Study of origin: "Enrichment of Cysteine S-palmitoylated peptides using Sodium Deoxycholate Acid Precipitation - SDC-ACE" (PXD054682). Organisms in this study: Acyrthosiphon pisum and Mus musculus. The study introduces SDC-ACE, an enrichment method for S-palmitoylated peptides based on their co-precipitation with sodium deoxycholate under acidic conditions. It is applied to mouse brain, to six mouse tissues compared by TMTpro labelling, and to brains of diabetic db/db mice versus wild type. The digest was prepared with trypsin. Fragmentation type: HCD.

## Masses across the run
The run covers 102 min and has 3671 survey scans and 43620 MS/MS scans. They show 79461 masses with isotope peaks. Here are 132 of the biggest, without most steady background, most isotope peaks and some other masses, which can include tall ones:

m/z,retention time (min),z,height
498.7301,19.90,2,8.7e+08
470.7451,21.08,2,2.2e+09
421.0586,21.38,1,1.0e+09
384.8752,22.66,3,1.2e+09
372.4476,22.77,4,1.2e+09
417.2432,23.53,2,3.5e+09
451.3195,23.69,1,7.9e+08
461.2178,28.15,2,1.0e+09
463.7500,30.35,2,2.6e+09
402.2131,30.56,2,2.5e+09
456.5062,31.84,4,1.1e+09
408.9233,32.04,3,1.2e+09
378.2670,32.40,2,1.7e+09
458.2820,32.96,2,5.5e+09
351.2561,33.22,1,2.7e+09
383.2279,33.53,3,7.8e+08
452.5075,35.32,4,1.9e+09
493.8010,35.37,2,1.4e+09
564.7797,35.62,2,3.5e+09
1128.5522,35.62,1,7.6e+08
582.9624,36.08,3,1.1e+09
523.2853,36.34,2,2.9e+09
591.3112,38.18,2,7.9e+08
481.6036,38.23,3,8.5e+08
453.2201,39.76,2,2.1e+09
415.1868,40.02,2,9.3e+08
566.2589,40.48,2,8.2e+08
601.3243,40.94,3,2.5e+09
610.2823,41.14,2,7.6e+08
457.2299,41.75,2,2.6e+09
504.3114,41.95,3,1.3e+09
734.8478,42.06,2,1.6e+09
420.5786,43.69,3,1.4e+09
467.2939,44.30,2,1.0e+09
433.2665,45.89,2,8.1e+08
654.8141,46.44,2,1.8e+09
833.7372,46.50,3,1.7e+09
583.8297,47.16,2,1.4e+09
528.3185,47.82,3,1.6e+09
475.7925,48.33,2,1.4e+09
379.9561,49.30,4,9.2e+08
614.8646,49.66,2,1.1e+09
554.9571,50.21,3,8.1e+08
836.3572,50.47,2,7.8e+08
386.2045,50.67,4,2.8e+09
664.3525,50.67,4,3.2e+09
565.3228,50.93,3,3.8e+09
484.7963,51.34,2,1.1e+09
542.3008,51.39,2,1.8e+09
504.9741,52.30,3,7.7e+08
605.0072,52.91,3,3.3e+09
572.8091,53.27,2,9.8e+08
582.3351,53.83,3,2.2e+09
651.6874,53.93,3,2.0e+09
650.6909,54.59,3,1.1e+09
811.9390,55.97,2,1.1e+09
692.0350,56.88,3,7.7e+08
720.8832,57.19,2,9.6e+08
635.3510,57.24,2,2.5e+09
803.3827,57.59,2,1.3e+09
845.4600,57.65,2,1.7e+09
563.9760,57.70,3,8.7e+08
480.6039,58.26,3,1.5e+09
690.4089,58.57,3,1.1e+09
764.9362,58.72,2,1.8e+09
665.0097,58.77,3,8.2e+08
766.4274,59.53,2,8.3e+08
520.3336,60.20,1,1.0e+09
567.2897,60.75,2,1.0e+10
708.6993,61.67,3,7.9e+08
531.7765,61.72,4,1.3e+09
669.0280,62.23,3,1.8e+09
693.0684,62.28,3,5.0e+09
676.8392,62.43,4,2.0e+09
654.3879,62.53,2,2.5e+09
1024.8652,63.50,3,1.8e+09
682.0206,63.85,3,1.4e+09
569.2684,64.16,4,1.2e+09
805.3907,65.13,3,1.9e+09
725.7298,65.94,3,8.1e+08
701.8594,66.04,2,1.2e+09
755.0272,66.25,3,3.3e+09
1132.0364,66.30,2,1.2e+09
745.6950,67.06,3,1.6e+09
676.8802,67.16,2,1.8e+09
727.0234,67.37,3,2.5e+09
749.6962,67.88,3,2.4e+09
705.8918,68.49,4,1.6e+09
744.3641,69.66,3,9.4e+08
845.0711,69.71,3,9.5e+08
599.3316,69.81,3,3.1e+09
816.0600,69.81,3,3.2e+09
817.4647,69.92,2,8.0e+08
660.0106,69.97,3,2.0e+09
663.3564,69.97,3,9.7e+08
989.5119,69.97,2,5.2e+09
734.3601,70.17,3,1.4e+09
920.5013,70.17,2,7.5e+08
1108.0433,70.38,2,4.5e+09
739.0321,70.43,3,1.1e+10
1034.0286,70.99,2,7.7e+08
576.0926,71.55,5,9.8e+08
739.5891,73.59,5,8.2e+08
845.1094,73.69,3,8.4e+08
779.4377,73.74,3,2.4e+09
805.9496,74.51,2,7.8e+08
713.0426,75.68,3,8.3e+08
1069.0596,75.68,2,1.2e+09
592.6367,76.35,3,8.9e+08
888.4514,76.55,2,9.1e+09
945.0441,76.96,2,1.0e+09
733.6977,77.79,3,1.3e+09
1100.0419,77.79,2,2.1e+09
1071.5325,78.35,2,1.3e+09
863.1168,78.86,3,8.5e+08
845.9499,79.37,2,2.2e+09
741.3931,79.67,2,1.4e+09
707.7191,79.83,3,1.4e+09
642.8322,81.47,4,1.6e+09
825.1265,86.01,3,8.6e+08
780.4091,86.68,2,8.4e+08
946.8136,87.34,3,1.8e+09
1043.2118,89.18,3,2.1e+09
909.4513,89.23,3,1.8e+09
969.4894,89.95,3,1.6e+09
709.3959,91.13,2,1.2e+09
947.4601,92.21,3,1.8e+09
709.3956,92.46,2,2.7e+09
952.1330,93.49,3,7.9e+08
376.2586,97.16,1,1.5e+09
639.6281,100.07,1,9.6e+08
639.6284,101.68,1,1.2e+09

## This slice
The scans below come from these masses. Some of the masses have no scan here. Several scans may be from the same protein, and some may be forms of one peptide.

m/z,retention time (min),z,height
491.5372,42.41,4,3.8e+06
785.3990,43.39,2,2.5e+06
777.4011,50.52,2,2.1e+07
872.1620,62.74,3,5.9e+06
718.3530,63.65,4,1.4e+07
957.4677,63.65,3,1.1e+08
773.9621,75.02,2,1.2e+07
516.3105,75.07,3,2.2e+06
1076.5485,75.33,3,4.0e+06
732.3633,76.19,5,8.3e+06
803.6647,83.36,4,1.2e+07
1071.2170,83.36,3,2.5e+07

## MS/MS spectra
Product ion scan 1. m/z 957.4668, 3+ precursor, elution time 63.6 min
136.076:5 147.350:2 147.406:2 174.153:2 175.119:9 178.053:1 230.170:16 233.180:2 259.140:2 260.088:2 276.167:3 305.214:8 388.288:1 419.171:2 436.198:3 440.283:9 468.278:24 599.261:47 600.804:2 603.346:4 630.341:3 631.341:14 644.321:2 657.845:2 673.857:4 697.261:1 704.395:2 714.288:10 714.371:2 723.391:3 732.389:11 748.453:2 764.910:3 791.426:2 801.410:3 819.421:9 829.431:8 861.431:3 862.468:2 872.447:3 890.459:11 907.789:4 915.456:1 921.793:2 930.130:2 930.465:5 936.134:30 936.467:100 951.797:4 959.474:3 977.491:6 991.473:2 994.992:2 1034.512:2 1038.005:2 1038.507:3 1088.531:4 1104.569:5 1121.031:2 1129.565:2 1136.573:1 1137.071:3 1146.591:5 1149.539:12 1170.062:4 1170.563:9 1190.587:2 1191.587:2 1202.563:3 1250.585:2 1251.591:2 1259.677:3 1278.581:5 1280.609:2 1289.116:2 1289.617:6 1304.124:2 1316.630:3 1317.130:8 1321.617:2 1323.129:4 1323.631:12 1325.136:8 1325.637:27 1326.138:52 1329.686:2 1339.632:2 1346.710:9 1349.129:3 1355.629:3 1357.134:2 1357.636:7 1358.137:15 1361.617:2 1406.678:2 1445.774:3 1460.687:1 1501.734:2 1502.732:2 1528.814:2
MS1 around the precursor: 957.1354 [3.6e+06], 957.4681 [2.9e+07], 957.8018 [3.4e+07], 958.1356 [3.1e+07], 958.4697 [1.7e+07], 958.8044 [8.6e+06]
Peak annotations: 175.119 -> y1+ +R, 276.167 -> y2+ +T, 436.198 -> y3+ +C(cam), 599.261 -> y4+ +Y, 714.288 -> y5+ +D, 1146.591 -> y6+ +K(tmtpro), 1259.677 -> y7+ +L, 630.341 -> y7++, 1346.710 -> y8+ +S, 673.857 -> y8++, 1445.774 -> y9+ +V, 723.391 -> y9++, 861.431 -> y11++ +EM(ox), 468.278 -> b1+ +(tmtpro)-Y, 631.341 -> b2+ +Y, 732.389 -> b3+ +T, 819.421 -> b4+ +S, 890.459 -> b5+ +A, 977.491 -> b6+ +S, 1034.512 -> b7+ +G, 1149.539 -> b8+ +D, 1278.581 -> b9+ +E, 1136.573 -> b15++, 259.140 -> y2-NH3+, 419.171 -> y3-NH3+, 697.261 -> y5-NH3+, 1129.565 -> y6-NH3+, 1329.686 -> y8-NH3+, 1528.814 -> y10-CH4SO+, 829.431 -> y11-CH4SO++, 801.410 -> b4-H2O+, 872.447 -> b5-H2O+, 959.474 -> b6-H2O+, 1361.617 -> b10-CH4SO+, 1460.687 -> b11-CH4SO+, 1289.116 -> b17-H2O++, 1339.632 -> b18-H2O++, 440.283 -> a1+, 603.346 -> a2+, 704.395 -> a3+, 791.426 -> a4+, 862.468 -> a5+, 1250.585 -> a9+, 936.134 -> precursor-CH4SO+++, 951.797 -> precursor-NH3+++, 260.088 -> internal SGD, 748.453 -> internal SLK(tmtpro)D, 136.076 -> immonium Y, 305.214 -> tag ion, 1137.071 -> b15++ M+1, 1251.591 -> a9+ M+1, 1289.617 -> b17-H2O++ M+1
Peptide candidates:
1. (tmtpro)-YYTSASGDEM(ox)VSLK(tmtpro)DYC(cam)TR	very high

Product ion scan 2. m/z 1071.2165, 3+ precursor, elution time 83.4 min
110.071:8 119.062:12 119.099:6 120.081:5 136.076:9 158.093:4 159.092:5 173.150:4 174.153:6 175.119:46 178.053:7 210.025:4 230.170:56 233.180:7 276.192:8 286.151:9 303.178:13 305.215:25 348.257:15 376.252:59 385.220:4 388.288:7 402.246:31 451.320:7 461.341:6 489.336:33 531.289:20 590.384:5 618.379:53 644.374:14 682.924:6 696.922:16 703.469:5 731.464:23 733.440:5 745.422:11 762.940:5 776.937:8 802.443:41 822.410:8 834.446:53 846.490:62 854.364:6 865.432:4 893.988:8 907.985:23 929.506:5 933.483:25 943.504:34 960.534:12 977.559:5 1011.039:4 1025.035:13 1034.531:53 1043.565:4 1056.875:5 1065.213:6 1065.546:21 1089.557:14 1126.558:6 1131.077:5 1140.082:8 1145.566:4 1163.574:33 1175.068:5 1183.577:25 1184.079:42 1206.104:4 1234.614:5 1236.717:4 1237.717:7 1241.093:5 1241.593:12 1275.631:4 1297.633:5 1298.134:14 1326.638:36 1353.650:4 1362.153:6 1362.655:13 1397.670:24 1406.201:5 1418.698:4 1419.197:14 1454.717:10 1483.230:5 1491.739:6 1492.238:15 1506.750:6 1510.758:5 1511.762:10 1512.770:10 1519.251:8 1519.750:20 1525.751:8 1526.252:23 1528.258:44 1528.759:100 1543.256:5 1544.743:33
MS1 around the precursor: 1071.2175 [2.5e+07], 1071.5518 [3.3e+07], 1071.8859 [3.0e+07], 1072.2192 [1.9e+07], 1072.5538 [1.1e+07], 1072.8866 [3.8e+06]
Peak annotations: 175.119 -> y1+ +R, 303.178 -> y2+ +Q, 402.246 -> y3+ +V, 531.289 -> y4+ +E, 644.374 -> y5+ +I, 745.422 -> y6+ +T, 802.443 -> y7+ +G, 933.483 -> y8+ +M, 1034.531 -> y9+ +T, 1163.574 -> y10+ +E, 1326.638 -> y11+ +Y, 1397.670 -> y12+ +A, 1544.743 -> y13+ +F, 1126.558 -> y16++ +K(tmtpro)C(cam)D, 1183.577 -> y17++ +N, 1241.093 -> y18++ +D, 1297.633 -> y19++ +I, 1362.153 -> y20++ +E, 1418.698 -> y21++ +I, 376.252 -> b1+ +(tmtpro)-A, 489.336 -> b2+ +I, 618.379 -> b3+ +E, 731.464 -> b4+ +I, 846.490 -> b5+ +D, 960.534 -> b6+ +N, 696.922 -> b7++ +K(tmtpro), 776.937 -> b8++ +C(cam), 834.446 -> b9++ +D, 907.985 -> b10++ +F, 943.504 -> b11++ +A, 1025.035 -> b12++ +Y, 1089.557 -> b13++ +E, 1140.082 -> b14++ +T, 1519.251 -> b21++, 158.093 -> y1-NH3+, 286.151 -> y2-NH3+, 385.220 -> y3-NH3+, 1145.566 -> y10-H2O+, 1175.068 -> y17-NH3++, 1353.650 -> y20-NH3++, 1131.077 -> b14-H2O++, 1275.631 -> b17-H2O++, 1510.758 -> b21-NH3++, 348.257 -> a1+, 461.341 -> a2+, 590.384 -> a3+, 703.469 -> a4+, 1065.213 -> precursor-H2O+++, 1065.546 -> precursor-NH3+++, 822.410 -> internal DNK(tmtpro)C(cam), 120.081 -> immonium F, 136.076 -> immonium Y, 305.215 -> tag ion, 1184.079 -> y17++ M+1, 1241.593 -> y18++ M+1, 1298.134 -> y19++ M+1, 1362.655 -> y20++ M+1, 1419.197 -> y21++ M+1, 1519.750 -> b21++ M+1
Peptide candidates:
1. (tmtpro)-AIEIDNK(tmtpro)C(cam)DFAYETMGTIEVQR	very high

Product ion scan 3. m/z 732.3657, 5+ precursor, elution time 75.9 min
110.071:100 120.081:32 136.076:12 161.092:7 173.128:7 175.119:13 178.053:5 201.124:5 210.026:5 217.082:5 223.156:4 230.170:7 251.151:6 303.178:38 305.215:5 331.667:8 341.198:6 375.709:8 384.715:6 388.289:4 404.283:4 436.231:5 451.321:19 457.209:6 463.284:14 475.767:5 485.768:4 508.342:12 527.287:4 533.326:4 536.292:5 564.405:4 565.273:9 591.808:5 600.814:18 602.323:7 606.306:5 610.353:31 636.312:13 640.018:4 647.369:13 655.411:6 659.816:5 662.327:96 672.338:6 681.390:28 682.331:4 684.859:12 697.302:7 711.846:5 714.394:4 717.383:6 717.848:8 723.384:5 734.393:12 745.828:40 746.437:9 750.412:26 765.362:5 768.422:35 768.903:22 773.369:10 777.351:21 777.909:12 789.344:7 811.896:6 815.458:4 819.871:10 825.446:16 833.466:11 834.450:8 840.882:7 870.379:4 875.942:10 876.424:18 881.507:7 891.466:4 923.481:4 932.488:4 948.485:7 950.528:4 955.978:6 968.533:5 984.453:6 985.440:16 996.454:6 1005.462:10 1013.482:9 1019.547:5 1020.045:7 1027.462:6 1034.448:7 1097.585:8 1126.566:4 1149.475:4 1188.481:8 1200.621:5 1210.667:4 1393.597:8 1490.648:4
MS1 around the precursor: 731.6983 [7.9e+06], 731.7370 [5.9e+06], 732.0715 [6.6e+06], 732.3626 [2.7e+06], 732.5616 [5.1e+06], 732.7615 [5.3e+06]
Peak annotations: 175.119 -> y1+ +R, 303.178 -> y2+ +Q, 565.273 -> y4+ +FD, 636.312 -> y5+ +A, 773.369 -> y6+ +H, 1034.448 -> y8+ +TC(cam), 1149.475 -> y9+ +D, 1393.597 -> y11+ +PF, 697.302 -> y11++, 1490.648 -> y12+ +P, 745.828 -> y12++, 789.344 -> y13++ +S, 404.283 -> b1+ +(tmtpro)-V, 533.326 -> b2+ +E, 647.369 -> b3+ +N, 746.437 -> b4+ +V, 833.466 -> b5+ +S, 485.768 -> b6++ +H, 536.292 -> b7++ +T, 1200.621 -> b8+ +E, 600.814 -> b8++, 684.859 -> b10++ +PA, 734.393 -> b11++ +V, 777.909 -> b12++ +S, 834.450 -> b13++ +L, 602.323 -> b14+++ +H, 640.018 -> b15+++ +L, 723.384 -> b17+++ +YS, 815.458 -> b5-H2O+, 527.287 -> b7-H2O++, 591.808 -> b8-H2O++, 768.903 -> b12-H2O++, 825.446 -> b13-H2O++, 173.128 -> internal SL-CO, 201.124 -> internal SL, 217.082 -> internal DT, 223.156 -> internal LH-CO, 251.151 -> internal LH, 457.209 -> internal PPFD, 110.071 -> immonium H, 120.081 -> immonium F, 136.076 -> immonium Y, 305.215 -> tag ion
Peptide candidates:
1. (tmtpro)-VENVSHTEPAVSLHLYSPPFDTC(cam)HAFDQR	high

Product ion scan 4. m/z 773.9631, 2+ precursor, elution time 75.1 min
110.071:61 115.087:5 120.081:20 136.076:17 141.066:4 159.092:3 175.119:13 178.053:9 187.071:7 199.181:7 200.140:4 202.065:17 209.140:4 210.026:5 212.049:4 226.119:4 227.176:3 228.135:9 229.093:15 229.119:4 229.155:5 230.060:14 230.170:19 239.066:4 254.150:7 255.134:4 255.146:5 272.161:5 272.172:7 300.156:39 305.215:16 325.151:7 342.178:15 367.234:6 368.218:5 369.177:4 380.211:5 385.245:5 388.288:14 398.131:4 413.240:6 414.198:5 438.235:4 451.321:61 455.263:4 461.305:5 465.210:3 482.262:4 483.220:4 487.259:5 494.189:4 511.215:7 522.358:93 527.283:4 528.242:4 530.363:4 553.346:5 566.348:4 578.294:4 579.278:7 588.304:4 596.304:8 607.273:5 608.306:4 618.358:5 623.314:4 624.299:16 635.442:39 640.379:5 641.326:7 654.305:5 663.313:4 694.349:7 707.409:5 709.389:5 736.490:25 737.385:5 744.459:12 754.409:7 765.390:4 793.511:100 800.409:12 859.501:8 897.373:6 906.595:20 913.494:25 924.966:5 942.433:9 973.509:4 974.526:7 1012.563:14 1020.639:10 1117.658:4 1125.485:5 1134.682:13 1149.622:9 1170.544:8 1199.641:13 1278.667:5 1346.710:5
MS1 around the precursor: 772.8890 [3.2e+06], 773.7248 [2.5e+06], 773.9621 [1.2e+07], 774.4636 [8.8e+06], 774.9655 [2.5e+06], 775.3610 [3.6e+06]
Peak annotations: 451.321 -> y1+ +K(tmtpro), 522.358 -> y2+ +A, 635.442 -> y3+ +I, 736.490 -> y4+ +T, 793.511 -> y5+ +G, 906.595 -> y6+ +L, 1020.639 -> y7+ +N, 1134.682 -> y8+ +N, 187.071 -> b2+ +AD, 300.156 -> b3+ +L, 413.240 -> b4+ +I, 527.283 -> b5+ +N, 641.326 -> b6+ +N, 754.409 -> b7+ +L, 1117.658 -> y8-NH3+, 623.314 -> b6-H2O+, 624.299 -> b6-NH3+, 737.385 -> b7-NH3+, 272.161 -> a3+, 385.245 -> a4+, 199.181 -> internal LI-CO, 200.140 -> internal IN-CO, 227.176 -> internal LI, 228.135 -> internal IN, 229.093 -> internal NN, 229.119 -> internal DL, 342.178 -> internal INN, 455.263 -> internal LINN, 305.215 -> tag ion
Peptide candidates:
1. ADLINNLGTIAK(tmtpro)	very high

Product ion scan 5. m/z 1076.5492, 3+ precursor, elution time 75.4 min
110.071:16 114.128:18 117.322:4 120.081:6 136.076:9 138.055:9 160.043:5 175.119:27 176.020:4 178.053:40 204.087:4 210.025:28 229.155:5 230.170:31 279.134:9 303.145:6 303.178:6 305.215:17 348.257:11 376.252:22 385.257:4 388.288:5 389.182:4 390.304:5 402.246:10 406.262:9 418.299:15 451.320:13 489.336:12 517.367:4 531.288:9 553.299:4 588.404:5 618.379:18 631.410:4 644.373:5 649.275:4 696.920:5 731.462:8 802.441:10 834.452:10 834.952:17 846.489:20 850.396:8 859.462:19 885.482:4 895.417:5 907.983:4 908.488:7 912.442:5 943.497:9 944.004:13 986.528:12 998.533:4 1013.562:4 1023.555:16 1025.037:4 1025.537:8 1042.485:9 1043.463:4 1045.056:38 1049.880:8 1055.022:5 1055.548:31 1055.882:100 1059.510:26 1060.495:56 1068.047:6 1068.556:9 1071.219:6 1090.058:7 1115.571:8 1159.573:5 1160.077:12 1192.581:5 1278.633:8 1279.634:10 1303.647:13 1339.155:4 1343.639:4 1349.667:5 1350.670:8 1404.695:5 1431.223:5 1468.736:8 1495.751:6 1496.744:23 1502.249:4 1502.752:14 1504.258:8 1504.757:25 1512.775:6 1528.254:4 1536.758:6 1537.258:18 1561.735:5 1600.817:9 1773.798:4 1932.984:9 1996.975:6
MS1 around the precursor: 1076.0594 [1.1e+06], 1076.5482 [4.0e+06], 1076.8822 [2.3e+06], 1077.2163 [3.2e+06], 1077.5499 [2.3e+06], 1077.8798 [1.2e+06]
Relative to scan 2, the neutral mass is about 16.00 Da heavier. Shared peaks include that scan's b11++, b12++, y1+, y2+, y3+, y4+, y5+ and y7+.
Peak annotations: 175.119 -> y1+ +R, 303.178 -> y2+ +Q, 402.246 -> y3+ +V, 531.288 -> y4+ +E, 644.373 -> y5+ +I, 802.441 -> y7+ +GT, 376.252 -> b1+ +(tmtpro)-A, 489.336 -> b2+ +I, 618.379 -> b3+ +E, 731.462 -> b4+ +I, 846.489 -> b5+ +D, 696.920 -> b7++ +NK(tmtpro), 834.452 -> b9++ +C(cam)D, 907.983 -> b10++ +F, 943.497 -> b11++ +A, 1025.037 -> b12++ +Y, 885.482 -> y8-CH4SO+, 986.528 -> y9-CH4SO+, 1115.571 -> y10-CH4SO+, 1278.633 -> y11-CH4SO+, 1349.667 -> y12-CH4SO+, 1496.744 -> y13-CH4SO+, 1404.695 -> b19-H2O++, 348.257 -> a1+, 120.081 -> immonium F, 136.076 -> immonium Y, 305.215 -> tag ion, 834.952 -> b9++ M+1, 908.488 -> b10++ M+1, 944.004 -> b11++ M+1, 1025.537 -> b12++ M+1, 1279.634 -> y11-CH4SO+ M+1, 1350.670 -> y12-CH4SO+ M+1
Peptide candidates:
1. (tmtpro)-AIEIDNK(tmtpro)C(cam)DFAYETM(ox)GTIEVQR	very high

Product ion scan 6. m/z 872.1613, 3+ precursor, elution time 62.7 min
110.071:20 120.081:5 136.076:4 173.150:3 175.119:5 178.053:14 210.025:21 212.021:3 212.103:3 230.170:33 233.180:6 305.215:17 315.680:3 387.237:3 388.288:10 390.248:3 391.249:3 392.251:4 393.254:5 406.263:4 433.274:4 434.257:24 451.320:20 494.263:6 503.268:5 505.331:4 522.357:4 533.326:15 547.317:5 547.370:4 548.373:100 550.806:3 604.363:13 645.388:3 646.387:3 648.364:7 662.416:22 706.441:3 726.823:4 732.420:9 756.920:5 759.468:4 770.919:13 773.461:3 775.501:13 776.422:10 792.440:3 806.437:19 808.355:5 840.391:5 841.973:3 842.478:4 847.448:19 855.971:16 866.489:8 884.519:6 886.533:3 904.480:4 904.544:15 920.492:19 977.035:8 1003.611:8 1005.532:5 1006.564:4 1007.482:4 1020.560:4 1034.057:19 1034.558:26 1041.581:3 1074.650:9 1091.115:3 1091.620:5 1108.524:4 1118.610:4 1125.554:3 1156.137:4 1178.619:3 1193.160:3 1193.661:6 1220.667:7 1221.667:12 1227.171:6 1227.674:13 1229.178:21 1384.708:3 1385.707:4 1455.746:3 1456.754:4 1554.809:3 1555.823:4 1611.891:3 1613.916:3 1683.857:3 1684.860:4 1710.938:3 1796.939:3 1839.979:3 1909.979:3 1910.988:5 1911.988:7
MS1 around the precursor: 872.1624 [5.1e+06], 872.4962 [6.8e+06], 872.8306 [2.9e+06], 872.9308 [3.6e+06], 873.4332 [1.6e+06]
Peak annotations: 451.320 -> y1+ +K(tmtpro), 548.373 -> y2+ +P, 662.416 -> y3+ +N, 775.501 -> y4+ +L, 904.544 -> y5+ +E, 1003.611 -> y6+ +V, 1074.650 -> y7+ +A, 884.519 -> y10++ +C(cam)TK(tmtpro), 1041.581 -> y13++ +AQD, 1091.115 -> y14++ +V, 434.257 -> b1+ +(tmtpro)-E, 533.326 -> b2+ +V, 604.363 -> b3+ +A, 732.420 -> b4+ +Q, 847.448 -> b5+ +D, 1007.482 -> b6+ +C(cam), 1108.524 -> b7+ +T, 770.919 -> b8++ +K(tmtpro), 806.437 -> b9++ +A, 1710.938 -> b10+ +V, 855.971 -> b10++, 1839.979 -> b11+ +E, 920.492 -> b11++, 977.035 -> b12++ +L, 1034.057 -> b13++ +N, 645.388 -> y3-NH3+, 886.533 -> y5-H2O+, 406.263 -> a1+, 505.331 -> a2+, 866.489 -> precursor-NH3+++, 212.103 -> internal NP, 305.215 -> tag ion, 1034.558 -> b13++ M+1, 1091.620 -> y14++ M+1
Peptide candidates:
1. (tmtpro)-EVAQDC(cam)TK(tmtpro)AVELNPK(tmtpro)	very high

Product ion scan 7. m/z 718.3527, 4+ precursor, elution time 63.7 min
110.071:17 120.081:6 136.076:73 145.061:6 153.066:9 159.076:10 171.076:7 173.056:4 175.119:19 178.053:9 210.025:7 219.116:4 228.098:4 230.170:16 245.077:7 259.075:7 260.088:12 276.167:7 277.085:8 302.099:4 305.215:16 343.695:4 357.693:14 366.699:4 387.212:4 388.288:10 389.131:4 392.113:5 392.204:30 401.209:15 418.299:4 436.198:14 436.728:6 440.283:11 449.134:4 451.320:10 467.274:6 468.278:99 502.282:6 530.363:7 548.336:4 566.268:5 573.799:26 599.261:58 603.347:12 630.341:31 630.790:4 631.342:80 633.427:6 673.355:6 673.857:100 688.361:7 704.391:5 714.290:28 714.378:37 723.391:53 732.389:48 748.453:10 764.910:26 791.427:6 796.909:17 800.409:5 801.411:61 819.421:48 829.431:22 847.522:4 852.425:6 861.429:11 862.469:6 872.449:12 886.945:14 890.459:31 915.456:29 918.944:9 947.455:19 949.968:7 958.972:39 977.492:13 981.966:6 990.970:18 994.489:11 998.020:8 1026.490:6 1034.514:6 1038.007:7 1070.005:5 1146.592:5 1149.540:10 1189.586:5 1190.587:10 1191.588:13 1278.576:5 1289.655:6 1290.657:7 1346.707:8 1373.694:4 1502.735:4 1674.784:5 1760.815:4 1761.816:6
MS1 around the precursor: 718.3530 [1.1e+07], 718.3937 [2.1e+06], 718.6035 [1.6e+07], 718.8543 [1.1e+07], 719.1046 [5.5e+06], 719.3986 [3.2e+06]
The same neutral mass as scan 1, in a different charge state and at about the same time. The peaks in common include that scan's y4+, y5+, y6+, y7++, y8+, y8++, y9++ and y11++.
Peak annotations: 175.119 -> y1+ +R, 276.167 -> y2+ +T, 436.198 -> y3+ +C(cam), 599.261 -> y4+ +Y, 714.290 -> y5+ +D, 1146.592 -> y6+ +K(tmtpro), 573.799 -> y6++, 630.341 -> y7++ +L, 1346.707 -> y8+ +S, 673.857 -> y8++, 723.391 -> y9++ +V, 796.909 -> y10++ +M(ox), 861.429 -> y11++ +E, 918.944 -> y12++ +D, 947.455 -> y13++ +G, 990.970 -> y14++ +S, 1026.490 -> y15++ +A, 1070.005 -> y16++ +S, 468.278 -> b1+ +(tmtpro)-Y, 631.342 -> b2+ +Y, 732.389 -> b3+ +T, 819.421 -> b4+ +S, 890.459 -> b5+ +A, 977.492 -> b6+ +S, 1034.514 -> b7+ +G, 1149.540 -> b8+ +D, 1278.576 -> b9+ +E, 764.910 -> y10-CH4SO++, 829.431 -> y11-CH4SO++, 852.425 -> y11-H2O++, 886.945 -> y12-CH4SO++, 915.456 -> y13-CH4SO++, 958.972 -> y14-CH4SO++, 981.966 -> y14-H2O++, 994.489 -> y15-CH4SO++, 1038.007 -> y16-CH4SO++, 714.378 -> b3-H2O+, 801.411 -> b4-H2O+, 872.449 -> b5-H2O+, 440.283 -> a1+, 603.347 -> a2+, 704.391 -> a3+, 791.427 -> a4+, 862.469 -> a5+, 145.061 -> internal SG, 159.076 -> internal SA, 173.056 -> internal GD, 245.077 -> internal DE, 259.075 -> internal EM(ox)-H2O, 260.088 -> internal SGD, 277.085 -> internal EM(ox), 302.099 -> internal GDE, 389.131 -> internal SGDE, 392.113 -> internal DEM(ox), 449.134 -> internal GDEM(ox), 548.336 -> internal K(tmtpro)D, 633.427 -> internal SLK(tmtpro), 748.453 -> internal SLK(tmtpro)D, 136.076 -> immonium Y, 305.215 -> tag ion
Peptide candidates:
1. (tmtpro)-YYTSASGDEM(ox)VSLK(tmtpro)DYC(cam)TR	very high

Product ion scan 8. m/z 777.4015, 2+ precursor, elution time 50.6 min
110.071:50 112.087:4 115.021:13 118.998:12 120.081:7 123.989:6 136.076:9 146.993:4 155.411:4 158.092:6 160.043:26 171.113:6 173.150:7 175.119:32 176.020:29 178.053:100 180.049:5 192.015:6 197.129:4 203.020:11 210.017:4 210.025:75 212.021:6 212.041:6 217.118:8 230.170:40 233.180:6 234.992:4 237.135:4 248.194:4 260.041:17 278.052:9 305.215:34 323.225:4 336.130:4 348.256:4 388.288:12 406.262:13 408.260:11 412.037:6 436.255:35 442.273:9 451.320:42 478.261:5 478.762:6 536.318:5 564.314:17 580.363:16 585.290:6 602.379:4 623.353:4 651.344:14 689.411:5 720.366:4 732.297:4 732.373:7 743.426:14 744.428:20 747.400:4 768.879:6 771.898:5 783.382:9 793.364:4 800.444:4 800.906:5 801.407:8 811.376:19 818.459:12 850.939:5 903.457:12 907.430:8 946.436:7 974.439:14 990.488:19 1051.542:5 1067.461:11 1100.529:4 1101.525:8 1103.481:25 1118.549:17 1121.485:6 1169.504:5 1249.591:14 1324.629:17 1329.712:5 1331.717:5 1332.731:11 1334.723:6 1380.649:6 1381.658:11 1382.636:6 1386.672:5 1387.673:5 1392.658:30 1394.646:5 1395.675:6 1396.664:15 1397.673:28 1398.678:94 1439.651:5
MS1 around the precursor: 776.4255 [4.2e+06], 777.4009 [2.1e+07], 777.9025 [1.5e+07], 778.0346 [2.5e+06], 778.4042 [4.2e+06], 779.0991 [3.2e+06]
Peak annotations: 451.320 -> y1+ +K(tmtpro), 580.363 -> y2+ +E, 743.426 -> y3+ +Y, 903.457 -> y4+ +C(cam), 990.488 -> y5+ +S, 1118.549 -> y6+ +Q, 436.255 -> b1+ +(tmtpro)-M, 564.314 -> b2+ +Q, 651.344 -> b3+ +S, 811.376 -> b4+ +C(cam), 974.439 -> b5+ +Y, 1103.481 -> b6+ +E, 1100.529 -> y6-H2O+, 1101.525 -> y6-NH3+, 793.364 -> b4-H2O+, 408.260 -> a1+, 536.318 -> a2+, 623.353 -> a3+, 783.382 -> a4+, 136.076 -> immonium Y, 305.215 -> tag ion
Peptide candidates:
1. (tmtpro)-MQSC(cam)YEK(tmtpro)	very high

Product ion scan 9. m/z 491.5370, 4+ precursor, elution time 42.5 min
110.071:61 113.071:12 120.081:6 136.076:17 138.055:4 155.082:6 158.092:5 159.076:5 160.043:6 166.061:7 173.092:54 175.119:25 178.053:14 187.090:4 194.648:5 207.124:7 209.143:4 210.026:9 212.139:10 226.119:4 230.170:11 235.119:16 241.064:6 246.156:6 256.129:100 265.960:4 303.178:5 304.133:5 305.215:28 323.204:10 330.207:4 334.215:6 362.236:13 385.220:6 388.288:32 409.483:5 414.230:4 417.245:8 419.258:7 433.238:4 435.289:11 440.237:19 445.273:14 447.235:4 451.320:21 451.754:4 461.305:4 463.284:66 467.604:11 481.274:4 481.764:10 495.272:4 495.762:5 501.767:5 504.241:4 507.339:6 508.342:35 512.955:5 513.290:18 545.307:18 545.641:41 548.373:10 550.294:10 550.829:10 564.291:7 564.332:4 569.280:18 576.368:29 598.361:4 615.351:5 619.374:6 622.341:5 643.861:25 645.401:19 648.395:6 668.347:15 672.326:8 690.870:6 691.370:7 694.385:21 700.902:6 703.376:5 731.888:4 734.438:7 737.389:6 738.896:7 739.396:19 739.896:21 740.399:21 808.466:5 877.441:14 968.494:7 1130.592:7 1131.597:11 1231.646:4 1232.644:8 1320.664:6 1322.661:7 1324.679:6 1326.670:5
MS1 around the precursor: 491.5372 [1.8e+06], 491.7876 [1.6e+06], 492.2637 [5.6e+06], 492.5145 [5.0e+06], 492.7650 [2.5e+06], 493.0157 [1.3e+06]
Peak annotations: 175.119 -> y1+ +R, 303.178 -> y2+ +Q, 440.237 -> y3+ +H, 569.280 -> y4+ +E, 668.347 -> y5+ +V, 550.829 -> y6++ +K(tmtpro), 615.351 -> y7++ +E, 643.861 -> y8++ +G, 694.385 -> y9++ +T, 362.236 -> b1+ +(tmtpro)-G, 463.284 -> b2+ +T, 576.368 -> b3+ +L, 734.438 -> b5+ +TG, 648.395 -> b7++ +EK(tmtpro), 158.092 -> y1-NH3+, 445.273 -> b2-H2O+, 435.289 -> a2+, 548.373 -> a3+, 619.374 -> internal GEK(tmtpro), 110.071 -> immonium H, 305.215 -> tag ion
Peptide candidates:
1. (tmtpro)-GTLTGEK(tmtpro)VEHQR	very high

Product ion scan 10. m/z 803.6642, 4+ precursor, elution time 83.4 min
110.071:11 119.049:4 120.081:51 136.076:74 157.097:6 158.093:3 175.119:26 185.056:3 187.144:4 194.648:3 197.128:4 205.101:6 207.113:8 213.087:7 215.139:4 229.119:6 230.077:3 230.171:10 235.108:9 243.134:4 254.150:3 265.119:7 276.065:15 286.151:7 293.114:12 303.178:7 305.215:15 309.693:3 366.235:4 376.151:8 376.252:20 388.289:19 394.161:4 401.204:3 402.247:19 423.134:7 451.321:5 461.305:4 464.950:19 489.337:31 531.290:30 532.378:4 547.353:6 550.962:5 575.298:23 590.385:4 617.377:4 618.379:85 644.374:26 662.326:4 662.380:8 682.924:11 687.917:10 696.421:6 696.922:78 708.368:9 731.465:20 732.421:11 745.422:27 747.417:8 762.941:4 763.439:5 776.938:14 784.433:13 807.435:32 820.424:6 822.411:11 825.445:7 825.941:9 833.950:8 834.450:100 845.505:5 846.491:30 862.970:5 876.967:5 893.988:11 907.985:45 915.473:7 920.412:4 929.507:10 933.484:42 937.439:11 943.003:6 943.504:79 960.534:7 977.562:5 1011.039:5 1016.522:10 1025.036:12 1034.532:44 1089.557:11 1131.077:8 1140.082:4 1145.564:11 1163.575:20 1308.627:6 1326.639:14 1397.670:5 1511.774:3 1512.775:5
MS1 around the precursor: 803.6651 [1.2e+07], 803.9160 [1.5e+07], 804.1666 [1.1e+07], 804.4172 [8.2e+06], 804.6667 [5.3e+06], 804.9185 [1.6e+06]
Same neutral mass as scan 2, at another charge and at about the same time. The peaks in common include that scan's y4+, y5+, y6+, y8+, y9+, y10+, y11+ and y12+.
Peak annotations: 175.119 -> y1+ +R, 303.178 -> y2+ +Q, 402.247 -> y3+ +V, 531.290 -> y4+ +E, 644.374 -> y5+ +I, 745.422 -> y6+ +T, 933.484 -> y8+ +MG, 1034.532 -> y9+ +T, 1163.575 -> y10+ +E, 1326.639 -> y11+ +Y, 1397.670 -> y12+ +A, 376.252 -> b1+ +(tmtpro)-A, 489.337 -> b2+ +I, 618.379 -> b3+ +E, 731.465 -> b4+ +I, 846.491 -> b5+ +D, 960.534 -> b6+ +N, 696.922 -> b7++ +K(tmtpro), 776.938 -> b8++ +C(cam), 834.450 -> b9++ +D, 907.985 -> b10++ +F, 943.504 -> b11++ +A, 1025.036 -> b12++ +Y, 1089.557 -> b13++ +E, 1140.082 -> b14++ +T, 158.093 -> y1-NH3+, 286.151 -> y2-NH3+, 784.433 -> y7-H2O+, 915.473 -> y8-H2O+, 1016.522 -> y9-H2O+, 1145.564 -> y10-H2O+, 1308.627 -> y11-H2O+, 687.917 -> b7-H2O++, 825.445 -> b9-H2O++, 825.941 -> b9-NH3++, 1131.077 -> b14-H2O++, 590.385 -> a3+, 187.144 -> internal TI-CO, 197.128 -> internal TI-H2O, 207.113 -> internal AY-CO, 215.139 -> internal TI, 229.119 -> internal ID, 230.077 -> internal DN, 235.108 -> internal AY, 243.134 -> internal IE, 265.119 -> internal YE-CO, 276.065 -> internal C(cam)D, 293.114 -> internal YE, 376.151 -> internal YET-H2O, 394.161 -> internal YET, 401.204 -> internal GTIE, 423.134 -> internal C(cam)DF, 547.353 -> internal NK(tmtpro), 662.380 -> internal DNK(tmtpro), 708.368 -> internal K(tmtpro)C(cam)D, 822.411 -> internal DNK(tmtpro)C(cam), 120.081 -> immonium F, 136.076 -> immonium Y, 305.215 -> tag ion
Peptide candidates:
1. (tmtpro)-AIEIDNK(tmtpro)C(cam)DFAYETMGTIEVQR	very high

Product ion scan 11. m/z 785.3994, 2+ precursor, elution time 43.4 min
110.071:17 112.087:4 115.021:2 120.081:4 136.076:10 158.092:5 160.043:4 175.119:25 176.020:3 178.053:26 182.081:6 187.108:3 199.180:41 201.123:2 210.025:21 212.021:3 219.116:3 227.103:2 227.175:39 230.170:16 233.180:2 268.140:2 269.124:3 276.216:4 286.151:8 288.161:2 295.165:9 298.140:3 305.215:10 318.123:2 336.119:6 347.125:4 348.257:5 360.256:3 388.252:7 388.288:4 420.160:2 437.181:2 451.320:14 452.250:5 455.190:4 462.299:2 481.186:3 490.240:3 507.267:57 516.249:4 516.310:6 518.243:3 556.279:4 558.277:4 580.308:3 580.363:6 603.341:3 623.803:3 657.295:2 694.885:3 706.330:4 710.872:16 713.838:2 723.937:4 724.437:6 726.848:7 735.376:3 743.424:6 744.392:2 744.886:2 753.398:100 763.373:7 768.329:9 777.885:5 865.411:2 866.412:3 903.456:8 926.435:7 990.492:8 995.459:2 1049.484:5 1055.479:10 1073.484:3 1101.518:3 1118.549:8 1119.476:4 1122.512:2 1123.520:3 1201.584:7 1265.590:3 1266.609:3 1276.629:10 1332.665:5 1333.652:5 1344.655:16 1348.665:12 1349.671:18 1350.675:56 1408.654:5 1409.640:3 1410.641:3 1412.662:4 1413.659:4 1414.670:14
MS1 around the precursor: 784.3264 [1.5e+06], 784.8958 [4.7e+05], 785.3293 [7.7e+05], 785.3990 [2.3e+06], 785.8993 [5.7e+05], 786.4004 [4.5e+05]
Compared with scan 8, this peptide measures about 16.00 Da heavier. Recurring here: scan 8's y1+, y2+, y3+, y4+, y5+ and y6+. Shifted by that mass: that scan's b1+ to 452.250, b2+ to 580.308, b6+ to 1119.476.
Peak annotations: 451.320 -> y1+ +K(tmtpro), 580.363 -> y2+ +E, 743.424 -> y3+ +Y, 903.456 -> y4+ +C(cam), 990.492 -> y5+ +S, 1118.549 -> y6+ +Q, 452.250 -> b1+ +(tmtpro)-M(ox), 580.308 -> b2+ +Q, 1119.476 -> b6+, 1101.518 -> y6-NH3+, 516.310 -> b2-CH4SO+, 603.341 -> b3-CH4SO+, 763.373 -> b4-CH4SO+, 926.435 -> b5-CH4SO+, 1055.479 -> b6-CH4SO+, 753.398 -> precursor-CH4SO++, 136.076 -> immonium Y, 305.215 -> tag ion
Peptide candidates:
1. (tmtpro)-M(ox)QSC(cam)YEK(tmtpro)	high

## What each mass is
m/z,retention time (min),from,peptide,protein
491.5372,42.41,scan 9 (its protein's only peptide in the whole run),(tmtpro)-GTLTGEK(tmtpro)VEHQR,Usp30 (rests on one peptide)
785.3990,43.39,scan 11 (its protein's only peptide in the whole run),(tmtpro)-M(ox)QSC(cam)YEK(tmtpro),Niban2 (rests on one peptide)
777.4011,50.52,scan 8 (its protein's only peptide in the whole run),(tmtpro)-MQSC(cam)YEK(tmtpro),Niban2 (rests on one peptide)
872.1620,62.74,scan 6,(tmtpro)-EVAQDC(cam)TK(tmtpro)AVELNPK(tmtpro),Tomm70
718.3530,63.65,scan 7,(tmtpro)-YYTSASGDEM(ox)VSLK(tmtpro)DYC(cam)TR,Hsp90aa1
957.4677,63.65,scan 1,(tmtpro)-YYTSASGDEM(ox)VSLK(tmtpro)DYC(cam)TR,Hsp90aa1
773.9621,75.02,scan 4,ADLINNLGTIAK(tmtpro),Hsp90aa1 (or a close relative)
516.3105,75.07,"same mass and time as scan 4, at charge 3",ADLINNLGTIAK(tmtpro),Hsp90aa1 (or a close relative)
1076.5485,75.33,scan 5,(tmtpro)-AIEIDNK(tmtpro)C(cam)DFAYETM(ox)GTIEVQR,Tomm70
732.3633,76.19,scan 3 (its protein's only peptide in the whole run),(tmtpro)-VENVSHTEPAVSLHLYSPPFDTC(cam)HAFDQR,Cdo1 (rests on one peptide)
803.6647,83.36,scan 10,(tmtpro)-AIEIDNK(tmtpro)C(cam)DFAYETMGTIEVQR,Tomm70
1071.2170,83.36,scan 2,(tmtpro)-AIEIDNK(tmtpro)C(cam)DFAYETMGTIEVQR,Tomm70

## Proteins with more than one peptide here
- Scans 1, 4 and 7: 2 peptides of Heat shock protein HSP 90-alpha (Hsp90aa1, P07901). These scans cover residues 101-112 and 466-484 of its 733 residues. 1 of the peptides could also come from a close relative.
- Scans 2, 5, 6 and 10: 2 peptides of Mitochondrial import receptor subunit TOM70 (Tomm70, Q9CZW5). These scans cover residues 174-188 and 540-561 of its 611 residues.